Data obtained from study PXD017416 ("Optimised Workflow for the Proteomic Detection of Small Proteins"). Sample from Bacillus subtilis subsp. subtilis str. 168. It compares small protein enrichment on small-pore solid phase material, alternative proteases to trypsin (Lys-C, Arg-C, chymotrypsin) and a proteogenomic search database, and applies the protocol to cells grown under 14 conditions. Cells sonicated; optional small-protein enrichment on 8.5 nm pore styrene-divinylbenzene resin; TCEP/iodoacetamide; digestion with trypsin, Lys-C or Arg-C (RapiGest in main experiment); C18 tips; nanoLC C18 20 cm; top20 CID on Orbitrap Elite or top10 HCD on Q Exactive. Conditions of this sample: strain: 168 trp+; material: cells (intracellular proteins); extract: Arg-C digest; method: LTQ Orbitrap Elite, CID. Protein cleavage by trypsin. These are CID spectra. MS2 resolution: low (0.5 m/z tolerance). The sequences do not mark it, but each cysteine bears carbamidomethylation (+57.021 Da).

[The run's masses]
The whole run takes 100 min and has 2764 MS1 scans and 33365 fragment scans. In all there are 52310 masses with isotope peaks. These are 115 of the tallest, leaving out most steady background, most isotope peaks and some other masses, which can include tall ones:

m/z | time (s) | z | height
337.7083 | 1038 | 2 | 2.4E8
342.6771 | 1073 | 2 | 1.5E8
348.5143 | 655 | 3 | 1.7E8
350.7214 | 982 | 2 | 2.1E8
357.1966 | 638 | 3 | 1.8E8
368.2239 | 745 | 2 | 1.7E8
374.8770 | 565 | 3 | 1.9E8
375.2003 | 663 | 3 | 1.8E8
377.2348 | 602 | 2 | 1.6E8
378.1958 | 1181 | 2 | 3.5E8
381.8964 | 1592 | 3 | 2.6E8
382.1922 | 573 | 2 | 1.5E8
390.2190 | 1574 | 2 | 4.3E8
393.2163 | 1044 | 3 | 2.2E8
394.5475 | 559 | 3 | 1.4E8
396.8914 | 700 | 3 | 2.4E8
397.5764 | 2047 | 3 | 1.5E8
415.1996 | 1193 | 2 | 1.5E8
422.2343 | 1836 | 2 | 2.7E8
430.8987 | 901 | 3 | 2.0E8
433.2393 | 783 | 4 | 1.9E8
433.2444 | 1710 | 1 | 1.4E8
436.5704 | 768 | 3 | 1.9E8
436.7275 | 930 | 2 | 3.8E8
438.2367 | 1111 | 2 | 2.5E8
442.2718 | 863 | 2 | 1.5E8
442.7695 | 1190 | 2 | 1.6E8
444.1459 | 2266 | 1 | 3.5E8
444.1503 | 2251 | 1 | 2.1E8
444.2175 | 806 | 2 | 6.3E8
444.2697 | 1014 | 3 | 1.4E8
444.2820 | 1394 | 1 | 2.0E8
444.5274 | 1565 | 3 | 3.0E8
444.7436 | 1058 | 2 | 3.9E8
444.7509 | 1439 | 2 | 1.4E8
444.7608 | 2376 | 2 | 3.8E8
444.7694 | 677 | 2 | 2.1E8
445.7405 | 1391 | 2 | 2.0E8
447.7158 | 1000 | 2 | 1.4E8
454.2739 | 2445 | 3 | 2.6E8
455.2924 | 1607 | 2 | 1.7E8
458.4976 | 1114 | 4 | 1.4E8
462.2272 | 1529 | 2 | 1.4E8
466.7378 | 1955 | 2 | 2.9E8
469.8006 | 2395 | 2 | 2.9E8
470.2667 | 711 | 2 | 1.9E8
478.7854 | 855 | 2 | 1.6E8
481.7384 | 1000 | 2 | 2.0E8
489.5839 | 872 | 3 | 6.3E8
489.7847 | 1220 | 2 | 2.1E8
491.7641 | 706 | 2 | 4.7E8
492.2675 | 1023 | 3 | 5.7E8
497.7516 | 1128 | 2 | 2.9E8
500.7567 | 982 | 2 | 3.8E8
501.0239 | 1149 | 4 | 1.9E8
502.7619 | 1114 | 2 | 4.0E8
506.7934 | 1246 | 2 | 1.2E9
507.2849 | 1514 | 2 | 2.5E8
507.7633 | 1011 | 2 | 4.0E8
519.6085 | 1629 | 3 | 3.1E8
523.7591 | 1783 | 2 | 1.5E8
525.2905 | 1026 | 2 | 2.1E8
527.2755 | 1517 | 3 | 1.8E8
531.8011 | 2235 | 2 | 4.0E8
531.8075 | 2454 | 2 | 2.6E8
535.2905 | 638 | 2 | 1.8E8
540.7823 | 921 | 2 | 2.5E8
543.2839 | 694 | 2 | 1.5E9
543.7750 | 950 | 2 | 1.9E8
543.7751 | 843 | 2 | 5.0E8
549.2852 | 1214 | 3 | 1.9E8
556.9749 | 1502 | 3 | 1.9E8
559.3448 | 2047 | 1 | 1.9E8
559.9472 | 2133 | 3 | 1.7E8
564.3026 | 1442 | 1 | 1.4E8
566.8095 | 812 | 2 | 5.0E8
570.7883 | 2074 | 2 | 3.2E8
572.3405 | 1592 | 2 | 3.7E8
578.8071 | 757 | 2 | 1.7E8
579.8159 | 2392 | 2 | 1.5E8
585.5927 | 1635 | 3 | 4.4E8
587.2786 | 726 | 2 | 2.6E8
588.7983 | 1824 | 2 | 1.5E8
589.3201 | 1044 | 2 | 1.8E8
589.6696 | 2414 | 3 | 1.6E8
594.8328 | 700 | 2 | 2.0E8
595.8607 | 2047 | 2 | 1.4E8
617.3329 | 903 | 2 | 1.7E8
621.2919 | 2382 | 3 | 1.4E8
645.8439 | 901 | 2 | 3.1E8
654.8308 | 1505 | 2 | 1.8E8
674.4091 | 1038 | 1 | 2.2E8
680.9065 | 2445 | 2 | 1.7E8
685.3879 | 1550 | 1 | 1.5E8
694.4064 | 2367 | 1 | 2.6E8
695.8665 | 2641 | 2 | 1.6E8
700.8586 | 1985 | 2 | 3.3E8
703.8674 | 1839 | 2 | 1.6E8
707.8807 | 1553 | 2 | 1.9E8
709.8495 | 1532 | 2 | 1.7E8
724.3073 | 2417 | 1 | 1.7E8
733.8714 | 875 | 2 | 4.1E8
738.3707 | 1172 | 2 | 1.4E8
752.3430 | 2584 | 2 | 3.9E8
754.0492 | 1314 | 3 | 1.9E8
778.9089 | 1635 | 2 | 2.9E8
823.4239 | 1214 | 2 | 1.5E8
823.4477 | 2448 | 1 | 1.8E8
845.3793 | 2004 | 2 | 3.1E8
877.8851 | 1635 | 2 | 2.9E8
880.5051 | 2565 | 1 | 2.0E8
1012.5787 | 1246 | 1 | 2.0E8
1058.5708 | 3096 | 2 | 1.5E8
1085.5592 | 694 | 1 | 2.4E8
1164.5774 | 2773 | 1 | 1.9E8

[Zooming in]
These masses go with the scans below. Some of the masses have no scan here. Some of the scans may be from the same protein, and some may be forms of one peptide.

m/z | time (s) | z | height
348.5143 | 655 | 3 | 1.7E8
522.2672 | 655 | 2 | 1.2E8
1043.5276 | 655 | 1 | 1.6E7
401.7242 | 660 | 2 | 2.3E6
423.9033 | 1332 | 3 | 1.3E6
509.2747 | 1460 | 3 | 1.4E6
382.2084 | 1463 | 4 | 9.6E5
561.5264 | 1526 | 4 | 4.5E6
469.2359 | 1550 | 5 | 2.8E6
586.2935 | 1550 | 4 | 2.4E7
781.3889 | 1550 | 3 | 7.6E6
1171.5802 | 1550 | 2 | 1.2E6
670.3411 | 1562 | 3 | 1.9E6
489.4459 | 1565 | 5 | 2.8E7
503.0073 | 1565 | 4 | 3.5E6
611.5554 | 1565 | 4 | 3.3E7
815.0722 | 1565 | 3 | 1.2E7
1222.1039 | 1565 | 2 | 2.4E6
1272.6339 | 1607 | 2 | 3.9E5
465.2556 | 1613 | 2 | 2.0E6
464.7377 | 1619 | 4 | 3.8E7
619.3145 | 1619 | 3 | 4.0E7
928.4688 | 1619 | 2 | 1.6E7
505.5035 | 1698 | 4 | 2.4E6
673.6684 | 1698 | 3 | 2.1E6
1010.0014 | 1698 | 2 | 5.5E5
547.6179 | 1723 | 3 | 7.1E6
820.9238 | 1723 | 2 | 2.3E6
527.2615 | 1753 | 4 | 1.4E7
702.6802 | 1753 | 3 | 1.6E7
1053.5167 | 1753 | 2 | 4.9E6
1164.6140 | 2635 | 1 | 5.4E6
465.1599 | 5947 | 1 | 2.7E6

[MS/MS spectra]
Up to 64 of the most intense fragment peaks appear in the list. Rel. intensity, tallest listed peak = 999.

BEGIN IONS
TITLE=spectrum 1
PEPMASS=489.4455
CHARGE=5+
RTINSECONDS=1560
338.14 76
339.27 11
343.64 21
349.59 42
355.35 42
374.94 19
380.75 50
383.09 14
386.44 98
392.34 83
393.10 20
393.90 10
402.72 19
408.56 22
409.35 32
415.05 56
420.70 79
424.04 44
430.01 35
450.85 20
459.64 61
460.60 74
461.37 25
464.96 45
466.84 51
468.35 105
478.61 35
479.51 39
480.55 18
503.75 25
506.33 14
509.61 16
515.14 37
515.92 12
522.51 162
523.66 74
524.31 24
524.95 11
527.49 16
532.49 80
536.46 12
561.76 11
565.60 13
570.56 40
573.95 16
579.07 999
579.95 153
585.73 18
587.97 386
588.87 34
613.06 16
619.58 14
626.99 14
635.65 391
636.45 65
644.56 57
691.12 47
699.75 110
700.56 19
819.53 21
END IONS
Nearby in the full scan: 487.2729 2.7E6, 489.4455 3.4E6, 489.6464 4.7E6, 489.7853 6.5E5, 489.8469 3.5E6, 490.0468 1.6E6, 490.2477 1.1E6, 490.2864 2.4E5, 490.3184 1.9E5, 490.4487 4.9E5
Ion assignments: y8^2+ at 522.51; y9^2+ or b10-H2O^2+ at 579.07; b10^2+ at 587.97; y10^2+ at 635.65; y11^2+ at 699.75
Potential peptides:
1. TVHSYTNDQQILDLPHKDYR [confident, 99%]

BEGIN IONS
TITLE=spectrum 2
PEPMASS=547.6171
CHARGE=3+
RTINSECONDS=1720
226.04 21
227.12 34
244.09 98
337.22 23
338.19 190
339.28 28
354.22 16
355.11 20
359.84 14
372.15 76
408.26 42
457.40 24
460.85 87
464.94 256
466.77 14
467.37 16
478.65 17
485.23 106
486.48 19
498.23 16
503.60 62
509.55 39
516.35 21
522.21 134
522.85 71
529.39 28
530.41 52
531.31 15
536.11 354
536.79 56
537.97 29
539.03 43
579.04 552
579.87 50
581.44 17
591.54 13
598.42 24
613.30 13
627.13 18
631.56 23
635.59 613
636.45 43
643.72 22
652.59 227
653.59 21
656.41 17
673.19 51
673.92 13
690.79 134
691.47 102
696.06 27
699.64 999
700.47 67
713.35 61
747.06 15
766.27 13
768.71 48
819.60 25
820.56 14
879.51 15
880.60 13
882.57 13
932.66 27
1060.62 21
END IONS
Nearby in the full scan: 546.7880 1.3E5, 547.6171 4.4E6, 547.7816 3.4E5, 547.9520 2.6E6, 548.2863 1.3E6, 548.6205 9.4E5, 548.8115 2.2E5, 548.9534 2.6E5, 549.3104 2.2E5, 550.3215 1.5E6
Ion assignments: b2-H2O at 226.04; b2 at 244.09; y2 at 338.19; b3 at 372.15; y6^2+ at 408.26; y7^2+ at 464.94; b4 at 485.23; y9^2+ at 579.04; b5 at 598.42; y10^2+ at 635.59; b11^2+ at 652.59; y11-NH3^2+ or y11-H2O^2+ at 690.79; y11^2+ at 699.64; b6 at 713.35; b9 at 1060.62
Potential peptides:
1. DQQILDLPHKDYR [confident, 99%]

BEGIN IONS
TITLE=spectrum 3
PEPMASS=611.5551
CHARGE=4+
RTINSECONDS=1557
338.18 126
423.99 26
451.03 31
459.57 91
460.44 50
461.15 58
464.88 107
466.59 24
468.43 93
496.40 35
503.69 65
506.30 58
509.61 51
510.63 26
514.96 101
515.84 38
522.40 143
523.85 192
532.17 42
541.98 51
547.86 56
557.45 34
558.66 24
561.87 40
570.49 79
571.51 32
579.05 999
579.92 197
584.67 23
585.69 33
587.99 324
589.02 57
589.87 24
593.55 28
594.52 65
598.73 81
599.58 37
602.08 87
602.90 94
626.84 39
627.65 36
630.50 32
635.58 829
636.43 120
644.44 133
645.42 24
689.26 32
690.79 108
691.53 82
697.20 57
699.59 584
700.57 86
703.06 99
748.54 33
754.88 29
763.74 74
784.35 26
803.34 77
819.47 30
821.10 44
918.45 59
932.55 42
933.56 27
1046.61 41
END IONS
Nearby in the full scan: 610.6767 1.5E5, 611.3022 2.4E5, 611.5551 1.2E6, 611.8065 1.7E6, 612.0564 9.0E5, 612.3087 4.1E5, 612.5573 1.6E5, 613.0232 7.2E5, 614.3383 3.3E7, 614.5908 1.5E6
Same neutral mass as scan 1, in a different charge state and at about the same time. Recurring here: scan 1's b10^2+, y8^2+, y10^2+ and y11^2+.
Ion assignments: y2 or b3 at 338.18; b8^2+ at 459.57; y7^2+ at 464.88; y8^2+ at 522.40; b9^2+ at 523.85; y9^2+ or b10-H2O^2+ at 579.05; b10^2+ at 587.99; y10^2+ at 635.58; b11^2+ at 644.44; b6 at 689.26; y11^2+ at 699.59; y17^3+ or b18^3+ at 703.06; b7 at 803.34; y13^2+ at 821.10; b8 at 918.45
Potential peptides:
1. TVHSYTNDQQILDLPHKDYR [confident, 99%]

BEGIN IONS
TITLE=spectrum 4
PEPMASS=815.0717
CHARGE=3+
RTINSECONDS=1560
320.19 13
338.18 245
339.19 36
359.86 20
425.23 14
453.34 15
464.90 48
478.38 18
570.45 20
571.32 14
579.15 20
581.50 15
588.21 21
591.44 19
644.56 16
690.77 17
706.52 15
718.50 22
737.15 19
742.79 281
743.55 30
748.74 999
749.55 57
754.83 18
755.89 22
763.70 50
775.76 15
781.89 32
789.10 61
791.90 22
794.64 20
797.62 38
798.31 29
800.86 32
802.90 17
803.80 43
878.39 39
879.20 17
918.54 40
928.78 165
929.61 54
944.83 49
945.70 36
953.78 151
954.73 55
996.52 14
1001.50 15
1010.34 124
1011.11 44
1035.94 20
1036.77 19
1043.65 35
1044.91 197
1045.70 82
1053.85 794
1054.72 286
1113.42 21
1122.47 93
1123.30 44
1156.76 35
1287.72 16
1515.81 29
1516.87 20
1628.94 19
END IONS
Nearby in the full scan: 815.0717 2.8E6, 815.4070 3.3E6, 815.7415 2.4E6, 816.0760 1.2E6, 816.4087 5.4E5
Relative to scan 2, this peptide measures about 802.36 Da heavier. The peaks in common include scan 2's y7^2+. Moved by the same mass: that scan's b4 to 1287.72 (b11 here), b6 to 1515.81 (b13 here).
Ion assignments: y2 or b3 at 338.18; y5^2+ at 359.86; y7^2+ at 464.90; b5-H2O at 570.45; y5 at 718.50; y18^3+ at 748.74; y12^2+ at 763.70; y6-H2O at 797.62; y14^2+ at 878.39; b8 at 918.54; y15^2+ or y7 at 928.78; y16^2+ at 1010.34; y8 at 1043.65; b18-H2O^2+ or y17-H2O^2+ at 1044.91; y17^2+ or b18^2+ at 1053.85; y18^2+ at 1122.47; y9 at 1156.76; b11 at 1287.72; b13 at 1515.81; b13 13C at 1516.87; b14 at 1628.94
Potential peptides:
1. TVHSYTNDQQILDLPHKDYR [confident, 99%]

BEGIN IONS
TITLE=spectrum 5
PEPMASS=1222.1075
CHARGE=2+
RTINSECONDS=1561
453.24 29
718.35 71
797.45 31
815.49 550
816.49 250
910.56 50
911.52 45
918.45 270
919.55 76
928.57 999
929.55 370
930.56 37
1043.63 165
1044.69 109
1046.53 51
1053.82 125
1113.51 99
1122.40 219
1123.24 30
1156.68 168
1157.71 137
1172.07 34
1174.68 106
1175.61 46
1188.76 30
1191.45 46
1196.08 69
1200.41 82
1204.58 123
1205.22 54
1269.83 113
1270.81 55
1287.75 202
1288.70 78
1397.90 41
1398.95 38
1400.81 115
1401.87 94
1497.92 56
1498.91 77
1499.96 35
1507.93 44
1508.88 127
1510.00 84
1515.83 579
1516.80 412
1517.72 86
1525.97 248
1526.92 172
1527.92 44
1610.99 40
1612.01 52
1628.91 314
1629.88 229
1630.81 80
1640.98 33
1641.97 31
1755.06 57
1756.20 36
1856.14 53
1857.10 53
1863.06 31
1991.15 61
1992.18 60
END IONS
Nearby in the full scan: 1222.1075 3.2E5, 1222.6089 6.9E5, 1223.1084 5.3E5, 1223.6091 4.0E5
Same neutral mass as scan 4, at another charge and at about the same time. The peaks in common include scan 4's b8, b11, b13, b14, y5, y8, y9 and y18^2+.
Ion assignments: y3 at 453.24; y5 at 718.35; y6-H2O at 797.45; y6 at 815.49; y6 13C at 816.49; y7-H2O at 910.56; b8 at 918.45; b8 13C at 919.55; y7 at 928.57; y7 13C at 929.55; y8 at 1043.63; y8 13C at 1044.69; b9 at 1046.53; y17^2+ or b18^2+ at 1053.82; y18^2+ at 1122.40; y9 at 1156.68; y9 13C at 1157.71; b10 at 1174.68; b10 13C at 1175.61; y10 at 1269.83; b11 at 1287.75; b11 13C at 1288.70; y11 at 1397.90; y11 13C at 1398.95; b12 at 1400.81; b12 13C at 1401.87; b13-H2O at 1497.92; b13-NH3 at 1498.91; b13-NH3 13C at 1499.96; y12-H2O at 1507.93; y12-NH3 at 1508.88; y12-NH3 13C at 1510.00; b13 at 1515.83; b13 13C at 1516.80; y12 at 1525.97; y12 13C at 1526.92; b14-H2O at 1610.99; b14-NH3 at 1612.01; b14 at 1628.91; b14 13C at 1629.88; y13 at 1640.98; y13 13C at 1641.97; y14 at 1755.06; y14 13C at 1756.20; y15 at 1856.14; y15 13C at 1857.10; b16 at 1863.06; b17 at 1991.15; b17 13C at 1992.18
Potential peptides:
1. TVHSYTNDQQILDLPHKDYR [confident, 99%]

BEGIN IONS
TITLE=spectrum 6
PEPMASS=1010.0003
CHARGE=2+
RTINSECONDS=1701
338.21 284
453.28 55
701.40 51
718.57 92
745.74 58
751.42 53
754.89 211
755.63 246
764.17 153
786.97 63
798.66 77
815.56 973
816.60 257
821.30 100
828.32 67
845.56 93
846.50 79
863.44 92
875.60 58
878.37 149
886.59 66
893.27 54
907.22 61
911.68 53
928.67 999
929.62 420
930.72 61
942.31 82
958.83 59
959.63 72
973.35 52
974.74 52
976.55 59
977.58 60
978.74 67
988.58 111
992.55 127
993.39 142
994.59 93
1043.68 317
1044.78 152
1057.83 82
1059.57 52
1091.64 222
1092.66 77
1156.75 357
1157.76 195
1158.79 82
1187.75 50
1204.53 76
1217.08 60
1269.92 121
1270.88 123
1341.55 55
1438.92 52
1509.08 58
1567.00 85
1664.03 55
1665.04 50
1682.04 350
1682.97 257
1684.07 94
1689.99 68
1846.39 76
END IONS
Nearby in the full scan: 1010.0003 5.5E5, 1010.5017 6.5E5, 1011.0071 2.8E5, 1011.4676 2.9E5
Against scan 2, this peptide measures about 378.16 Da heavier. Shared peaks include scan 2's y2. Shifted by that mass: scan 2's b4 to 863.44 (b7 here), b5 to 976.55 (b8 here), b6 to 1091.64 (b9 here), b9 to 1438.92 (b12 here).
Ion assignments: y2 at 338.21; y3 at 453.28; y5-NH3 at 701.40; y5 at 718.57; y6-NH3 at 798.66; y6 at 815.56; y6 13C at 816.60; y13^2+ at 821.30; b7-H2O at 845.56; b7 at 863.44; y14^2+ at 878.37; y7-NH3 at 911.68; y7 at 928.67; y7 13C at 929.62; b8-NH3 at 959.63; b8 at 976.55; y8 at 1043.68; y8 13C at 1044.78; b9 at 1091.64; b9 13C at 1092.66; y9 at 1156.75; y9 13C at 1157.76; b10-NH3 at 1187.75; y10 at 1269.92; b12 at 1438.92; b13 at 1567.00; b14-H2O at 1664.03; b14 at 1682.04; b14 13C at 1682.97
Potential peptides:
1. YTNDQQILDLPHKDYR [confident, 99%]

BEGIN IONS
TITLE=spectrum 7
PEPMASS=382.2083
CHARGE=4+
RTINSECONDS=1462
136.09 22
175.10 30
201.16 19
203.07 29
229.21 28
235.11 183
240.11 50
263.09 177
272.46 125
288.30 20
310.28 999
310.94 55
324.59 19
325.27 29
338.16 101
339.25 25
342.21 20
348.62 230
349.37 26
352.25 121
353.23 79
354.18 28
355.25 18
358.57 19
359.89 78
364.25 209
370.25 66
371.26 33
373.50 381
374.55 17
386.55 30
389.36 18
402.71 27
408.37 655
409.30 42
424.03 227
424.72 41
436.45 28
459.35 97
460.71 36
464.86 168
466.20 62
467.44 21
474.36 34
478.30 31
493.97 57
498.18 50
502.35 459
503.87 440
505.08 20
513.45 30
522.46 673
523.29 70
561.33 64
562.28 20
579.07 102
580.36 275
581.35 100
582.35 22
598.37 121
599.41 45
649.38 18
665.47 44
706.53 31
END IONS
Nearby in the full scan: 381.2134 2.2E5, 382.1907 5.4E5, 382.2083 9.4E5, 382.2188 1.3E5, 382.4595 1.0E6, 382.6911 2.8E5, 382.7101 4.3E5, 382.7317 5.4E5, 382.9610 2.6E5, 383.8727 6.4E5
Against scan 2, this peptide measures about 115.03 Da lighter. Shared peaks include scan 2's y2, y6^2+ and y9^2+. Moved by the same mass: scan 2's b4 to 370.25 (b3 here), b6 to 598.37 (b5 here).
Ion assignments: immonium Y at 136.09; y1 at 175.10; a2 at 229.21; y7^3+ at 310.28; y2 at 338.16; y8^3+ at 348.62; b3-H2O at 352.25; b3 at 370.25; y6^2+ at 408.37; y10^3+ at 424.03; y8^2+ at 522.46; y9^2+ at 579.07; b5-H2O at 580.36; b5 at 598.37; b5 13C at 599.41
Potential peptides:
1. QQILDLPHKDYR [confident, 99%]

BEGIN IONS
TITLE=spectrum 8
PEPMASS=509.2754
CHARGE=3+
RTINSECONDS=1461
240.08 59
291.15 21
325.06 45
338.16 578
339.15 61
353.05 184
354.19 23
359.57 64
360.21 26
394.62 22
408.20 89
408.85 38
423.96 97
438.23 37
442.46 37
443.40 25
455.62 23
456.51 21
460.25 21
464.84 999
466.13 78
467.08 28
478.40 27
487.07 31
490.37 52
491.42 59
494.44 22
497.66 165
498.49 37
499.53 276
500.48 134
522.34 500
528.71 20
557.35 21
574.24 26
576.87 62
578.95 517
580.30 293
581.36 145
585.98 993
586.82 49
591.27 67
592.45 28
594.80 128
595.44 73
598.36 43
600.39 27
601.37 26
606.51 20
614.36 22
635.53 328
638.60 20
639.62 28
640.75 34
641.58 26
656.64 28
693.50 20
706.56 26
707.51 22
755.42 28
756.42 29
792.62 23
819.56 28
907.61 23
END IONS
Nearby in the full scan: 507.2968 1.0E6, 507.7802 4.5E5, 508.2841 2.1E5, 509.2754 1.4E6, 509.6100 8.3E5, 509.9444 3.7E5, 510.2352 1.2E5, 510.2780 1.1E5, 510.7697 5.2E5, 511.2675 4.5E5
The same neutral mass as scan 7, at another charge and at about the same time. Shared peaks include scan 7's b5, y2, y6^2+, y8^2+, y9^2+ and y10^3+.
Ion assignments: y2 at 338.16; b3-NH3 or b9-NH3^3+ at 353.05; y6^2+ at 408.20; y10^3+ at 423.96; y7^2+ at 464.84; y8^2+ at 522.34; y9^2+ at 578.95; b5-H2O at 580.30; b10-H2O^2+ at 585.98; b10^2+ at 594.80; b5 at 598.36; y10^2+ at 635.53
Potential peptides:
1. QQILDLPHKDYR [confident, 99%]

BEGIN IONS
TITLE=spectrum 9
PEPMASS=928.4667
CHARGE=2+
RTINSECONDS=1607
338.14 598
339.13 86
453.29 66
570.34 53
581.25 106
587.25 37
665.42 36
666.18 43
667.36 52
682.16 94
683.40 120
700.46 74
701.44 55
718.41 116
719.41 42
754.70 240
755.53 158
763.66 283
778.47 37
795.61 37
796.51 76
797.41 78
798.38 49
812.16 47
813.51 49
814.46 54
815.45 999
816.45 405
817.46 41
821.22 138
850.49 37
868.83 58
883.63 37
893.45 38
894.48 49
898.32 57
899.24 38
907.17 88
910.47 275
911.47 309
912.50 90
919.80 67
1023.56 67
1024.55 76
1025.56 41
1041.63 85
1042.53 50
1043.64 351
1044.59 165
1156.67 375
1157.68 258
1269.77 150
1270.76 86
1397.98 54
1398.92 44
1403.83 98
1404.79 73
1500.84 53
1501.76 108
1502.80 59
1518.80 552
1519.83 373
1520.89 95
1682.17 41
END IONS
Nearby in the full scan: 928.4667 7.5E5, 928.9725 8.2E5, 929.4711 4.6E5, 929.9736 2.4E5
Compared with scan 6, this peptide measures about 163.07 Da lighter. The peaks in common include that scan's y2, y3, y5, y6, y8, y9, y10 and y13^2+. Moved by the same mass: that scan's b8 to 813.51 (b7 here), b13 to 1403.83 (b12 here), b14 to 1518.80 (b13 here).
Ion assignments: y2 at 338.14; y3 at 453.29; b5-NH3 at 570.34; y4 at 581.25; b5 at 587.25; b6-NH3 at 683.40; y5 at 718.41; y5 13C at 719.41; y12-H2O^2+ at 754.70; y12^2+ at 763.66; b7-NH3 at 796.51; y6-H2O at 797.41; b7 at 813.51; y6 at 815.45; y6 13C at 816.45; y13^2+ at 821.22; b8-H2O at 910.47; b8-NH3 or y7-NH3 at 911.47; b9-H2O at 1023.56; b9-NH3 at 1024.55; b9 at 1041.63; b9 13C at 1042.53; y8 at 1043.64; y8 13C at 1044.59; y9 at 1156.67; y9 13C at 1157.68; y10 at 1269.77; y10 13C at 1270.76; b12 at 1403.83; b12 13C at 1404.79; b13-H2O at 1500.84; b13-NH3 at 1501.76; b13-NH3 13C at 1502.80; b13 at 1518.80; b13 13C at 1519.83
Potential peptides:
1. TNDQQILDLPHKDYR [confident, 99%]

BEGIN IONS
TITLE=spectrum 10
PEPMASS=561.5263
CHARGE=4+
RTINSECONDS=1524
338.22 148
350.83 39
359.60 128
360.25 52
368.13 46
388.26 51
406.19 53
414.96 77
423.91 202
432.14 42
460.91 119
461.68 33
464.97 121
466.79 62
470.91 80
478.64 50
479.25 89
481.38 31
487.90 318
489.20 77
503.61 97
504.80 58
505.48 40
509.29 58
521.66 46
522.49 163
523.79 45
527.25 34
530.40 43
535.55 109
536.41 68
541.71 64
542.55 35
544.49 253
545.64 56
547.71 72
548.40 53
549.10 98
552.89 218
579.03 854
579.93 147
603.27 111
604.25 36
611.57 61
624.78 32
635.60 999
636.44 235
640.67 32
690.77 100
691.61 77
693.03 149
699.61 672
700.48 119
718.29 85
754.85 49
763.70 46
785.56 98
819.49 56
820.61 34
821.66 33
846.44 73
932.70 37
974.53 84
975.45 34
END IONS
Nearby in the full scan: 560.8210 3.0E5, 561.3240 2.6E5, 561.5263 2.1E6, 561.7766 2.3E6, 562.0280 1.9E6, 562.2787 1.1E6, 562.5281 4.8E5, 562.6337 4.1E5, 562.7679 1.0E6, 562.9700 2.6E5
Against scan 1, this peptide measures about 200.12 Da lighter. Shared peaks include scan 1's y8^2+, y10^2+ and y11^2+. Shifted by that mass, divided by the ion's charge: that scan's b10^2+ to 487.90 (b8^2+ here).
Ion assignments: y2 at 338.22; b6^2+ or y5^2+ at 359.60; b3 at 388.26; b7^2+ or y10^3+ at 423.91; y7^2+ at 464.97; b8^2+ at 487.90; b4 at 489.20; y8^2+ at 522.49; b9^2+ at 544.49; y9^2+ at 579.03; b5 at 603.27; b5 13C at 604.25; y10^2+ at 635.60; y11^2+ at 699.61; b6 or y5 at 718.29; b7 at 846.44; b8 at 974.53; b8 13C at 975.45
Potential peptides:
1. HSYTNDQQILDLPHKDYR [confident, 99%]

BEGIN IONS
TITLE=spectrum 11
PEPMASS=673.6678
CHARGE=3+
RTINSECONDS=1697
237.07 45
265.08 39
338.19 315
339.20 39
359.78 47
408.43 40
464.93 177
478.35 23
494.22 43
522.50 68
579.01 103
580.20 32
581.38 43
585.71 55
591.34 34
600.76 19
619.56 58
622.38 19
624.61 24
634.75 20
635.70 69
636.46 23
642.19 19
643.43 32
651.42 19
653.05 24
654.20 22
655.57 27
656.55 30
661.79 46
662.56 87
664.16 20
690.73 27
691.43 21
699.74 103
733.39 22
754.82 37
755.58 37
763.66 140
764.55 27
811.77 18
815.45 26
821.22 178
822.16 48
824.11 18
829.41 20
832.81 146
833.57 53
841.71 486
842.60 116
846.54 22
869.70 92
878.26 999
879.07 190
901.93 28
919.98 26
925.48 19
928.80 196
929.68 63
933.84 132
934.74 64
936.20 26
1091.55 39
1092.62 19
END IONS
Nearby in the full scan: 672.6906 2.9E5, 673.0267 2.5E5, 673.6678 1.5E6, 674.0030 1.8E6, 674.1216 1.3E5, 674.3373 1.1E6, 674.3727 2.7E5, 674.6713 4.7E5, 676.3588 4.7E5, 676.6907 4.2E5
Same neutral mass as scan 6, at another charge and at about the same time. The peaks in common include scan 6's b9, y2, y6, y13^2+ and y14^2+.
Ion assignments: a2 at 237.07; b2 at 265.08; y2 at 338.19; y7^2+ at 464.93; b4 at 494.22; y8^2+ at 522.50; y9^2+ at 579.01; y4 at 581.38; y11^2+ at 699.74; y12^2+ at 763.66; y6 at 815.45; y13^2+ at 821.22; b14-H2O^2+ or b14-NH3^2+ at 832.81; b14^2+ at 841.71; y14^2+ at 878.26; y15^2+ at 928.80; b9 at 1091.55; b9 13C at 1092.62
Potential peptides:
1. YTNDQQILDLPHKDYR [confident, 99%]

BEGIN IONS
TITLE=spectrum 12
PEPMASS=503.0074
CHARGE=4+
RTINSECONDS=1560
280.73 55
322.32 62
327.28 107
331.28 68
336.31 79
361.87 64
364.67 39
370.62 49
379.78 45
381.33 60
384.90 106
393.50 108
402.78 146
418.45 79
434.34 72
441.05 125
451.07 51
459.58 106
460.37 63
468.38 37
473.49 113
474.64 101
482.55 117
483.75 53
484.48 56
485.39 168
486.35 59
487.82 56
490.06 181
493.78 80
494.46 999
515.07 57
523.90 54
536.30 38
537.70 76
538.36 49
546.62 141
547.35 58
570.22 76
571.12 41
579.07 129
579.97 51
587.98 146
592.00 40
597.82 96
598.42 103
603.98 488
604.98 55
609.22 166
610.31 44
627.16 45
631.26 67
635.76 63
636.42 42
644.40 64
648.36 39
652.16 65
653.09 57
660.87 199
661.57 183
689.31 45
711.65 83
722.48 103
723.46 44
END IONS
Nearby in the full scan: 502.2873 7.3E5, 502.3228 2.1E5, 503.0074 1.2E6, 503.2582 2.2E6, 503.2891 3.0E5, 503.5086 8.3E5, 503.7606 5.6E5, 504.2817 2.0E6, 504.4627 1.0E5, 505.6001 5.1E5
Relative to scan 3, the neutral mass is about 434.19 Da lighter. The two peak together, so the shorter may have broken off the longer in the ion source. Recurring here: that scan's b6, b8^2+ and b10^2+. Shifted by that mass, divided by the ion's charge: scan 3's y11^2+ to 482.55 (y8^2+ here), y13^2+ to 603.98 (y10^2+ here).
Ion assignments: y3 at 381.33; y11^3+ at 441.05; b8^2+ at 459.58; y8^2+ at 482.55; y4 at 494.46; y9^2+ at 546.62; b10^2+ at 587.98; y10^2+ at 603.98; y5 at 609.22; y5 13C at 610.31; y11^2+ at 660.87; b6 at 689.31; y12^2+ at 711.65; y6 at 722.48; y6 13C at 723.46
Potential peptides:
1. TVHSYTNDQQILDLPHK [confident, 99%]

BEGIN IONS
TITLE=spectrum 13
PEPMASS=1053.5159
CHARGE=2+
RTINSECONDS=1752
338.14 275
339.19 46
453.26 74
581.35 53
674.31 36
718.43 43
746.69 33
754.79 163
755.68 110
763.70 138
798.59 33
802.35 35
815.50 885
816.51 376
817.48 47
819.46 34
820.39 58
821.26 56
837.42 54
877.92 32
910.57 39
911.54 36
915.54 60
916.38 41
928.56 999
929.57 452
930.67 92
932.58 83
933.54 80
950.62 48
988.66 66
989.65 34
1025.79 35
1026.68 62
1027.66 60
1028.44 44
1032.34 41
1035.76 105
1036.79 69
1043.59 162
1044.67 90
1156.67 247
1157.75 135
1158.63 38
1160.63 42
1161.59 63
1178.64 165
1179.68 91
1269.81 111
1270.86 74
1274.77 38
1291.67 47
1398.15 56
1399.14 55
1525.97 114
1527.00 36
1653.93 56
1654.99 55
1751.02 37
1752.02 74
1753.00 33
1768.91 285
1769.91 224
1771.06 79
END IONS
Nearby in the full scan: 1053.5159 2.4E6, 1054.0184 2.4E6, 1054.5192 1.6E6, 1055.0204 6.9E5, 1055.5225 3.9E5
Against scan 6, this peptide measures about 87.03 Da heavier. The peaks in common include that scan's y3, y5, y6, y7, y8, y9, y10 and y14^2+. Shifted by that mass: scan 6's b7 to 950.62 (b8 here), b9 to 1178.64 (b10 here), b13 to 1653.93 (b14 here), b14 to 1768.91 (b15 here).
Ion assignments: y2 at 338.14; y3 at 453.26; y5 at 718.43; y12^2+ or b13^2+ at 763.70; y6 at 815.50; y6 13C at 816.51; b7-H2O at 819.46; b7-NH3 at 820.39; b7 at 837.42; y14^2+ at 877.92; y7-H2O at 910.57; y7 at 928.56; y7 13C at 929.57; b8-H2O at 932.58; b8 at 950.62; y8 at 1043.59; y9 at 1156.67; y9 13C at 1157.75; b10-H2O at 1160.63; b10-NH3 at 1161.59; b10 at 1178.64; b10 13C at 1179.68; y10 at 1269.81; y10 13C at 1270.86; b11-NH3 at 1274.77; b11 at 1291.67; y12 at 1525.97; y12 13C at 1527.00; b14 at 1653.93; b14 13C at 1654.99; b15-H2O at 1751.02; b15-NH3 at 1752.02; b15-NH3 13C at 1753.00; b15 at 1768.91; b15 13C at 1769.91
Potential peptides:
1. SYTNDQQILDLPHKDYR [confident, 99%]

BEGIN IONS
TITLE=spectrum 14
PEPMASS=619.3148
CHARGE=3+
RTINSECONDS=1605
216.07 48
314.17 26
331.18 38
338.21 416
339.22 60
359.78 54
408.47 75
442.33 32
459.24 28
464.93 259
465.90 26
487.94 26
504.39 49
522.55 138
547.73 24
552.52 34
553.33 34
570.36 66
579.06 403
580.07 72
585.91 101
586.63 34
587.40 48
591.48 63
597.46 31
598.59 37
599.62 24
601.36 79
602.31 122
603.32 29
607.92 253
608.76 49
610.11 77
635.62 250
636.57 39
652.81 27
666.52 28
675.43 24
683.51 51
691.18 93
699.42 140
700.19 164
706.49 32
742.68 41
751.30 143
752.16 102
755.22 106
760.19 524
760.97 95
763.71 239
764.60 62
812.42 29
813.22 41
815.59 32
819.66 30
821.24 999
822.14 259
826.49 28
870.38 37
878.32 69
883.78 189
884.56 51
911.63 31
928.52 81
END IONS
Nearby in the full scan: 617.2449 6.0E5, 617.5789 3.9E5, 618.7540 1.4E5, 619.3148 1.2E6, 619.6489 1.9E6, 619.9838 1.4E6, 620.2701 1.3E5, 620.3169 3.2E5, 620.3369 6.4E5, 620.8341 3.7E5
Same neutral mass as scan 9, at another charge and at about the same time. Recurring here: that scan's b5, y2, y12^2+ and y13^2+.
Ion assignments: b2 at 216.07; b3 at 331.18; y2 at 338.21; b4 at 459.24; y7^2+ or b8^2+ at 464.93; y8^2+ at 522.55; y9^2+ at 579.06; y14^3+ at 585.91; b5 at 587.40; y10^2+ at 635.62; y11^2+ at 699.42; b13-H2O^2+ or b13-NH3^2+ at 751.30; b13^2+ at 760.19; y12^2+ at 763.71; y13^2+ at 821.24; y7 or b8 at 928.52
Potential peptides:
1. TNDQQILDLPHKDYR [confident, 99%]

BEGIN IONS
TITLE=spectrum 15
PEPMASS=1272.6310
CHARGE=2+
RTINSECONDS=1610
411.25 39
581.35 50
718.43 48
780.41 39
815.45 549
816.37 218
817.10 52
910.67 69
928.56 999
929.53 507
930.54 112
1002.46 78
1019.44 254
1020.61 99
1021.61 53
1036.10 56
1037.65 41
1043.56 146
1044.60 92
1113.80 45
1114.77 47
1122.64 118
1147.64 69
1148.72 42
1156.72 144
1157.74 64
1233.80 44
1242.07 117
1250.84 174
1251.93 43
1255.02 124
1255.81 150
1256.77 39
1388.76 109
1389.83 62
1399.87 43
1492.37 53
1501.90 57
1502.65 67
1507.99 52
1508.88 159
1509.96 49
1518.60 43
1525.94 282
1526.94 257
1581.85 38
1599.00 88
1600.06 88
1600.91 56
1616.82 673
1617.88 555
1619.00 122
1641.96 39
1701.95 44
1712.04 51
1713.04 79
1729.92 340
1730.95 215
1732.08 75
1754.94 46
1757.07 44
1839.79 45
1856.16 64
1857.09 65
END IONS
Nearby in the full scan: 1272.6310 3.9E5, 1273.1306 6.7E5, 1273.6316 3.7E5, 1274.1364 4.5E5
Relative to scan 5, the neutral mass is about 101.05 Da heavier. Shared peaks include scan 5's y5, y6, y7, y8, y9, y12 and y14. Shifted by that mass: that scan's b8 to 1019.44 (b9 here), b9 to 1147.64 (b10 here), b11 to 1388.76 (b12 here), b12 to 1501.90 (b13 here), b13 to 1616.82 (b14 here).
Ion assignments: a4 at 411.25; y4 at 581.35; y5 at 718.43; y6 at 815.45; y6 13C at 816.37; y7-H2O at 910.67; y7 at 928.56; y7 13C at 929.53; b9-NH3 at 1002.46; b9 at 1019.44; b9 13C at 1020.61; y8 at 1043.56; y8 13C at 1044.60; b10 at 1147.64; b10 13C at 1148.72; y9 at 1156.72; y9 13C at 1157.74; b12 at 1388.76; b12 13C at 1389.83; b13 at 1501.90; y12-H2O at 1507.99; y12-NH3 at 1508.88; y12-NH3 13C at 1509.96; y12 at 1525.94; y12 13C at 1526.94; b14 at 1616.82; b14 13C at 1617.88; a15 at 1701.95; b15-H2O at 1712.04; b15 at 1729.92; b15 13C at 1730.95; y14 at 1754.94
Potential peptides:
1. TTVHSYTNDQQILDLPHKDYR [confident, 99%]

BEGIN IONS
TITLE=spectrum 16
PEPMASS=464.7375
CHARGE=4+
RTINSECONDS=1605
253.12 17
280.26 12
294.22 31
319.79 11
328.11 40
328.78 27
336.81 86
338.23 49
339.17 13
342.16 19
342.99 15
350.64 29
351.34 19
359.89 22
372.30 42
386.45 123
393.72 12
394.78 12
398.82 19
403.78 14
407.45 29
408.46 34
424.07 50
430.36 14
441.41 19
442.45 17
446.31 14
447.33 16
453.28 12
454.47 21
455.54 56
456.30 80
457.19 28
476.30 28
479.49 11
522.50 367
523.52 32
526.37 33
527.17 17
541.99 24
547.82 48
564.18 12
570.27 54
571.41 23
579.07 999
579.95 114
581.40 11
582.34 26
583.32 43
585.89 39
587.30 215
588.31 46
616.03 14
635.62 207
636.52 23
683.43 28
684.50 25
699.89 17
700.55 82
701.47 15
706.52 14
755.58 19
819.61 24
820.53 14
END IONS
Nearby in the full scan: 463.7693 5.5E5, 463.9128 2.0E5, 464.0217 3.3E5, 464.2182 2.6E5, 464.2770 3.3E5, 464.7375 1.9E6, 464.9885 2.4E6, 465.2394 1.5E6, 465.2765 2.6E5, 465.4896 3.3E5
The same neutral mass as scan 14, in a different charge state and at about the same time. The peaks in common include that scan's b5, y2, y8^2+, y9^2+ and y10^2+.
Ion assignments: y2 at 338.23; y9^3+ at 386.45; b7^2+ at 407.45; y8^2+ at 522.50; y9^2+ at 579.07; b5 at 587.30; b5 13C at 588.31; y10^2+ at 635.62; b6-NH3 at 683.43; b6 or y5-H2O at 700.55
Potential peptides:
1. TNDQQILDLPHKDYR [confident, 99%]

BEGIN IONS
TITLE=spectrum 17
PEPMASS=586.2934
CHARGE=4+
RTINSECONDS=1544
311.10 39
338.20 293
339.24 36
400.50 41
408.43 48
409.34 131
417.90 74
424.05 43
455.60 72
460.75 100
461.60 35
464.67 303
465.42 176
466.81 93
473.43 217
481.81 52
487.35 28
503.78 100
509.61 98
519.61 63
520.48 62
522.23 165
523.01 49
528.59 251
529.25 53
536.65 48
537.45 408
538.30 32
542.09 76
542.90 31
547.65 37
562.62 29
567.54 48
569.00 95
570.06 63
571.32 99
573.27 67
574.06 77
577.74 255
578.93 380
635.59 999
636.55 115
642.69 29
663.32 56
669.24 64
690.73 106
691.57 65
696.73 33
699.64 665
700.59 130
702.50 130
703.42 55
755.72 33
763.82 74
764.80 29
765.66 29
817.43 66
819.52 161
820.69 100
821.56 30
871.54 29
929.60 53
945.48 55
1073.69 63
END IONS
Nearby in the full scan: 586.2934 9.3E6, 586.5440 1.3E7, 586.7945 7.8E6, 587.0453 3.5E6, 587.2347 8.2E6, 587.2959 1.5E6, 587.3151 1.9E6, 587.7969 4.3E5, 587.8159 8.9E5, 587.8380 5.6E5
Against scan 10, the neutral mass is about 99.07 Da heavier. The peaks in common include scan 10's y2, y7^2+, y8^2+, y9^2+, y10^2+ and y11^2+. Shifted by that mass, divided by the ion's charge: scan 10's b3 to 487.35 (b4 here), b5 to 702.50 (b6 here), b8^2+ to 537.45 (b9^2+ here).
Ion assignments: y2 at 338.20; b7^2+ at 409.34; y7^2+ at 464.67; y11^3+ at 466.81; b8^2+ at 473.43; b4 at 487.35; y12^3+ at 509.61; y8^2+ at 522.23; b9^2+ at 537.45; y9^2+ at 578.93; y10^2+ at 635.59; y11^2+ at 699.64; b6 at 702.50; b6 13C at 703.42; b7 at 817.43
Potential peptides:
1. VHSYTNDQQILDLPHKDYR [confident, 99%]

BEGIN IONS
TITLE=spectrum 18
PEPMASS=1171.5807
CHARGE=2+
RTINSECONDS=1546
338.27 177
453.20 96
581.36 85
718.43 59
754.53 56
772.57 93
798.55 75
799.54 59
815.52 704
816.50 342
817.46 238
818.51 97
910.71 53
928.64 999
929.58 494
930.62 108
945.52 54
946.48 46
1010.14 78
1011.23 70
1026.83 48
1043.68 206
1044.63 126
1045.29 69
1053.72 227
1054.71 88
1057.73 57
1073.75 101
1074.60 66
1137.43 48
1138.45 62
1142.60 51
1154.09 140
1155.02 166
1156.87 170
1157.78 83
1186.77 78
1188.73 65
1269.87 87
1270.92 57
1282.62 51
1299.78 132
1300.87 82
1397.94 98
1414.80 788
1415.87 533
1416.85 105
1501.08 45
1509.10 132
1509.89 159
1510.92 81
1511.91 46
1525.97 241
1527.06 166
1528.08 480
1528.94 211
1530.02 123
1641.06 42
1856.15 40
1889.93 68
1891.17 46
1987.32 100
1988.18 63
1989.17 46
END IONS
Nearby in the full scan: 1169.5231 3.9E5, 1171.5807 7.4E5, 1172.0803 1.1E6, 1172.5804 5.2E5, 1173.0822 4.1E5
Relative to scan 10, the neutral mass is about 99.07 Da heavier. Shared peaks include scan 10's y2. Moved by the same mass: that scan's b7 to 945.52 (b8 here), b8 to 1073.75 (b9 here).
Ion assignments: y2 at 338.27; y3 at 453.20; y4 at 581.36; y5 at 718.43; y12-H2O^2+ at 754.53; y6-NH3 at 798.55; y6 at 815.52; y6 13C at 816.50; b7 at 817.46; b7 13C at 818.51; y7-H2O at 910.71; y7 at 928.64; y7 13C at 929.58; b8 at 945.52; y16^2+ at 1010.14; y8 at 1043.68; y8 13C at 1044.63; y17^2+ at 1053.72; b9 at 1073.75; b9 13C at 1074.60; y9 at 1156.87; y9 13C at 1157.78; b10 at 1186.77; y10 at 1269.87; y10 13C at 1270.92; b11-NH3 at 1282.62; b11 at 1299.78; b11 13C at 1300.87; y11 at 1397.94; b12 at 1414.80; b12 13C at 1415.87; b13-H2O at 1509.89; b13-H2O 13C at 1510.92; y12 at 1525.97; y12 13C at 1527.06; y13 at 1641.06; y15 at 1856.15; b16 at 1889.93
Potential peptides:
1. VHSYTNDQQILDLPHKDYR [confident, 99%]

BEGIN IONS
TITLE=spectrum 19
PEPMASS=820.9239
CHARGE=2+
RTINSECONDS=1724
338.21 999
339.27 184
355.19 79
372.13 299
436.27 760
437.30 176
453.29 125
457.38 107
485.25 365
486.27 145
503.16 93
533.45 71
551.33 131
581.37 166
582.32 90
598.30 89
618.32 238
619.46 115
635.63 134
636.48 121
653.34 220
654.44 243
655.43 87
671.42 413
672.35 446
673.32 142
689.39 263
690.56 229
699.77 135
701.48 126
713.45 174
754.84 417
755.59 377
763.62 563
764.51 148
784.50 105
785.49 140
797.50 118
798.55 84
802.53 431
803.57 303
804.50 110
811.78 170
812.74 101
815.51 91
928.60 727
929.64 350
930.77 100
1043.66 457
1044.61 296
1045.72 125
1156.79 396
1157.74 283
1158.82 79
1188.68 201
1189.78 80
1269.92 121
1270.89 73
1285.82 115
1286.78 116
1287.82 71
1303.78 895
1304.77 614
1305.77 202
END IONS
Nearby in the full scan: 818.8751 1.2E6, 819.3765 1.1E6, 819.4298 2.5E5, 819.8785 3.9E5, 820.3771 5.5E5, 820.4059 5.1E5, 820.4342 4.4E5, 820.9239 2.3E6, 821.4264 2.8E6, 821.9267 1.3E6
The same neutral mass as scan 2, in a different charge state and at about the same time. The peaks in common include that scan's b3, b4, b5, b6, y2, y10^2+ and y11^2+.
Ion assignments: y2 at 338.21; b3-NH3 at 355.19; b3 at 372.13; y3 at 453.29; a4 at 457.38; b4 at 485.25; b4 13C at 486.27; y4 or b5-NH3 at 581.37; b5 at 598.30; y10^2+ at 635.63; y11^2+ at 699.77; y5-NH3 at 701.48; b6 at 713.45; y12^2+ at 763.62; y6-H2O at 797.50; y6 at 815.51; y7 at 928.60; y7 13C at 929.64; y8 at 1043.66; y8 13C at 1044.61; y9 at 1156.79; y9 13C at 1157.74; b10 at 1188.68; b10 13C at 1189.78; y10 at 1269.92; y10 13C at 1270.89; b11-H2O at 1285.82; b11-NH3 at 1286.78; b11-NH3 13C at 1287.82; b11 at 1303.78; b11 13C at 1304.77
Potential peptides:
1. DQQILDLPHKDYR [confident, 99%]

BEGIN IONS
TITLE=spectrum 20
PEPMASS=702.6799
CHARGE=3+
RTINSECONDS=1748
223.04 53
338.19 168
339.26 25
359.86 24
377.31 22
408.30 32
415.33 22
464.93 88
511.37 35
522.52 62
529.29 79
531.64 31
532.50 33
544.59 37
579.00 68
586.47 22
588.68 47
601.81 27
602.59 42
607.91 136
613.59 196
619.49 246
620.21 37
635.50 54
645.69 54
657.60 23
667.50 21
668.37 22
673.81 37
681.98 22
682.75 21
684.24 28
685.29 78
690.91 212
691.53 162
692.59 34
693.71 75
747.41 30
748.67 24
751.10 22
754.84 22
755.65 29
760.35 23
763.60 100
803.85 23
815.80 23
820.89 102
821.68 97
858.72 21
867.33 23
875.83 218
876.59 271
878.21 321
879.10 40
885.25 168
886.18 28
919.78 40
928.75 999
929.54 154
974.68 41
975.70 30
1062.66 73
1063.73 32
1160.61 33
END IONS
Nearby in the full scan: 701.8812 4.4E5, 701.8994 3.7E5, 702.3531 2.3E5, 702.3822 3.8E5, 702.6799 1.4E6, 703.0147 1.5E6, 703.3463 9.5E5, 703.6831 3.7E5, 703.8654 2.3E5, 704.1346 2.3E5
Compared with scan 6, the neutral mass is about 87.03 Da heavier. Shared peaks include that scan's y2, y13^2+ and y14^2+.
Ion assignments: a2 at 223.04; y2 at 338.19; y7^2+ at 464.93; y9^2+ at 579.00; y15-H2O^3+ at 613.59; y15^3+ at 619.49; y10^2+ at 635.50; y12^2+ or b13^2+ at 763.60; y13^2+ at 820.89; b15-H2O^2+ at 875.83; y14^2+ at 878.21; b15^2+ at 885.25; y15^2+ at 928.75
Potential peptides:
1. SYTNDQQILDLPHKDYR [confident, 99%]

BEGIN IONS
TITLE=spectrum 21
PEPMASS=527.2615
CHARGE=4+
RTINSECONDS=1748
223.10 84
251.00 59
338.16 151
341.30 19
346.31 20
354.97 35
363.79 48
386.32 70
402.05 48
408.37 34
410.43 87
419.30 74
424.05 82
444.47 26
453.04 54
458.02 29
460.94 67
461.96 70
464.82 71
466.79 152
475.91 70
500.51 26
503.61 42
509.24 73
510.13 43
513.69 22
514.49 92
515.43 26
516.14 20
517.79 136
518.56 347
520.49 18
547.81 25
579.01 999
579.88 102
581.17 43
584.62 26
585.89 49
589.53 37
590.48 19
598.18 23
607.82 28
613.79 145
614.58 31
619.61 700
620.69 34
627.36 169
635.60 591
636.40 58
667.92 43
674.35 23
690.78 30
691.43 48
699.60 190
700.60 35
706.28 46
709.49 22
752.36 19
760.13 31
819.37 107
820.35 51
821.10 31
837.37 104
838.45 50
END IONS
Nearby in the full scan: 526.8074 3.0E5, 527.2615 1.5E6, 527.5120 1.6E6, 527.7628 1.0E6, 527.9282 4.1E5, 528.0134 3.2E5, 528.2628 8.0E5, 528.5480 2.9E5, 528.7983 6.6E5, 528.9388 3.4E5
Same neutral mass as scan 20, in a different charge state and at about the same time. Recurring here: scan 20's y2, y9^2+, y10^2+, y13^2+ and y15^3+.
Ion assignments: a2 at 223.10; b2 at 251.00; y2 at 338.16; y10^3+ at 424.05; y11^3+ or b8-H2O^2+ at 466.79; y9^2+ at 579.01; y15^3+ at 619.61; y10^2+ at 635.60; y11^2+ at 699.60; b7-H2O at 819.37; y13^2+ at 821.10; b7 at 837.37; b7 13C at 838.45
Potential peptides:
1. SYTNDQQILDLPHKDYR [confident, 99%]

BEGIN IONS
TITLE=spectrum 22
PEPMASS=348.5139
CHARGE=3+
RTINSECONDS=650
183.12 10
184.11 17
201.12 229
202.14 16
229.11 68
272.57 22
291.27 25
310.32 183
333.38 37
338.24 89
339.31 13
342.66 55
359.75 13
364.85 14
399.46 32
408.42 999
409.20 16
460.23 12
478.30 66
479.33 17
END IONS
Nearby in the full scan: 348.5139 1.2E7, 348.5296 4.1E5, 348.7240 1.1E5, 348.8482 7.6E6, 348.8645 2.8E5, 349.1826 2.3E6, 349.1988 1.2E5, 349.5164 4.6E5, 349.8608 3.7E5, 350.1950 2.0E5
Against scan 7, this peptide measures about 482.28 Da lighter. The peaks in common include that scan's y2, y6^2+ and y7^3+.
Ion assignments: a2 at 201.12; b2 at 229.11; y6^3+ at 272.57; y4^2+ at 291.27; y7^3+ at 310.32; y2 at 338.24; parent-H2O^3+ at 342.66; y6^2+ at 408.42
Potential peptides:
1. DLPHKDYR [confident, 98%]

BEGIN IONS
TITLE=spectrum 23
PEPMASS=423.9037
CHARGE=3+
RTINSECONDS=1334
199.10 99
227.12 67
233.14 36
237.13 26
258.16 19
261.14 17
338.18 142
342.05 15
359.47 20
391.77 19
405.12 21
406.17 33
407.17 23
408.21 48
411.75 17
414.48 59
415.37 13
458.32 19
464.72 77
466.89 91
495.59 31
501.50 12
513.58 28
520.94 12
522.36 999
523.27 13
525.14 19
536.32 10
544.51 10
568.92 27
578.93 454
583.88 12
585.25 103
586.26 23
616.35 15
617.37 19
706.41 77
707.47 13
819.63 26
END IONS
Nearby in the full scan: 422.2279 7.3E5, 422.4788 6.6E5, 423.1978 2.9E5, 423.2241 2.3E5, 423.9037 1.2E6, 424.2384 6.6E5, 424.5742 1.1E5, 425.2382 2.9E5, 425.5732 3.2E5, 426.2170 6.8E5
Relative to scan 7, the neutral mass is about 256.11 Da lighter. Recurring here: scan 7's y2, y6^2+, y8^2+ and y9^2+.
Ion assignments: a2 at 199.10; y2 at 338.18; y6^2+ at 408.21; y7^2+ at 464.72; b8^2+ at 466.89; y8^2+ at 522.36; y9^2+ at 578.93
Potential peptides:
1. ILDLPHKDYR [confident, 99%]

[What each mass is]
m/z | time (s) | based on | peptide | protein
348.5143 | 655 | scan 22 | DLPHKDYR | gapA
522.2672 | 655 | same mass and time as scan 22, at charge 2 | DLPHKDYR | gapA
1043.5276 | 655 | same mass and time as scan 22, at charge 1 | DLPHKDYR | gapA
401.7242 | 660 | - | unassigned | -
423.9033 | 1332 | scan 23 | ILDLPHKDYR | gapA
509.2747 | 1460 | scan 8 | QQILDLPHKDYR | gapA
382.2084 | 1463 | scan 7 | QQILDLPHKDYR | gapA
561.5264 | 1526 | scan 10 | HSYTNDQQILDLPHKDYR | gapA
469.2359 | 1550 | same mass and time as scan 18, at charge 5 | VHSYTNDQQILDLPHKDYR | gapA
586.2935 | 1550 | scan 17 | VHSYTNDQQILDLPHKDYR | gapA
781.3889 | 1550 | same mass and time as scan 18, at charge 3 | VHSYTNDQQILDLPHKDYR | gapA
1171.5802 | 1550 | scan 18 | VHSYTNDQQILDLPHKDYR | gapA
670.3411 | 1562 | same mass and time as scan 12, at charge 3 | TVHSYTNDQQILDLPHK | gapA
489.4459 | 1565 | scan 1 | TVHSYTNDQQILDLPHKDYR | gapA
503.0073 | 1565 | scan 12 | TVHSYTNDQQILDLPHK | gapA
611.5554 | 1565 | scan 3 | TVHSYTNDQQILDLPHKDYR | gapA
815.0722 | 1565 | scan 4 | TVHSYTNDQQILDLPHKDYR | gapA
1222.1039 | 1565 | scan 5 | TVHSYTNDQQILDLPHKDYR | gapA
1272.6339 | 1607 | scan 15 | TTVHSYTNDQQILDLPHKDYR | gapA
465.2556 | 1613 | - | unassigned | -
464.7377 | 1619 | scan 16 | TNDQQILDLPHKDYR | gapA
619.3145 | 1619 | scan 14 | TNDQQILDLPHKDYR | gapA
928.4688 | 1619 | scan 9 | TNDQQILDLPHKDYR | gapA
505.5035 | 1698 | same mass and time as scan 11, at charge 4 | YTNDQQILDLPHKDYR | gapA
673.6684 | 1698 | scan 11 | YTNDQQILDLPHKDYR | gapA
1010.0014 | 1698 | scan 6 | YTNDQQILDLPHKDYR | gapA
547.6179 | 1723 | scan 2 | DQQILDLPHKDYR | gapA
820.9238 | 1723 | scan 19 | DQQILDLPHKDYR | gapA
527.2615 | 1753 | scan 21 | SYTNDQQILDLPHKDYR | gapA
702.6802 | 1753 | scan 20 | SYTNDQQILDLPHKDYR | gapA
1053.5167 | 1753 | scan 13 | SYTNDQQILDLPHKDYR | gapA
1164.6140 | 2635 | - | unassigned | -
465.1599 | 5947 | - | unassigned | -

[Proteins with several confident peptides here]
- Scans 1, 2, 3, 4, 5, 6, 7, 8, 9, 10, 11, 12, 13, 14, 15, 16, 17, 18, 19, 20, 21, 22 and 23: 12 peptides of Glyceraldehyde-3-phosphate dehydrogenase 1 (gapA, P09124). These scans cover residues 176-196 of its 335 residues.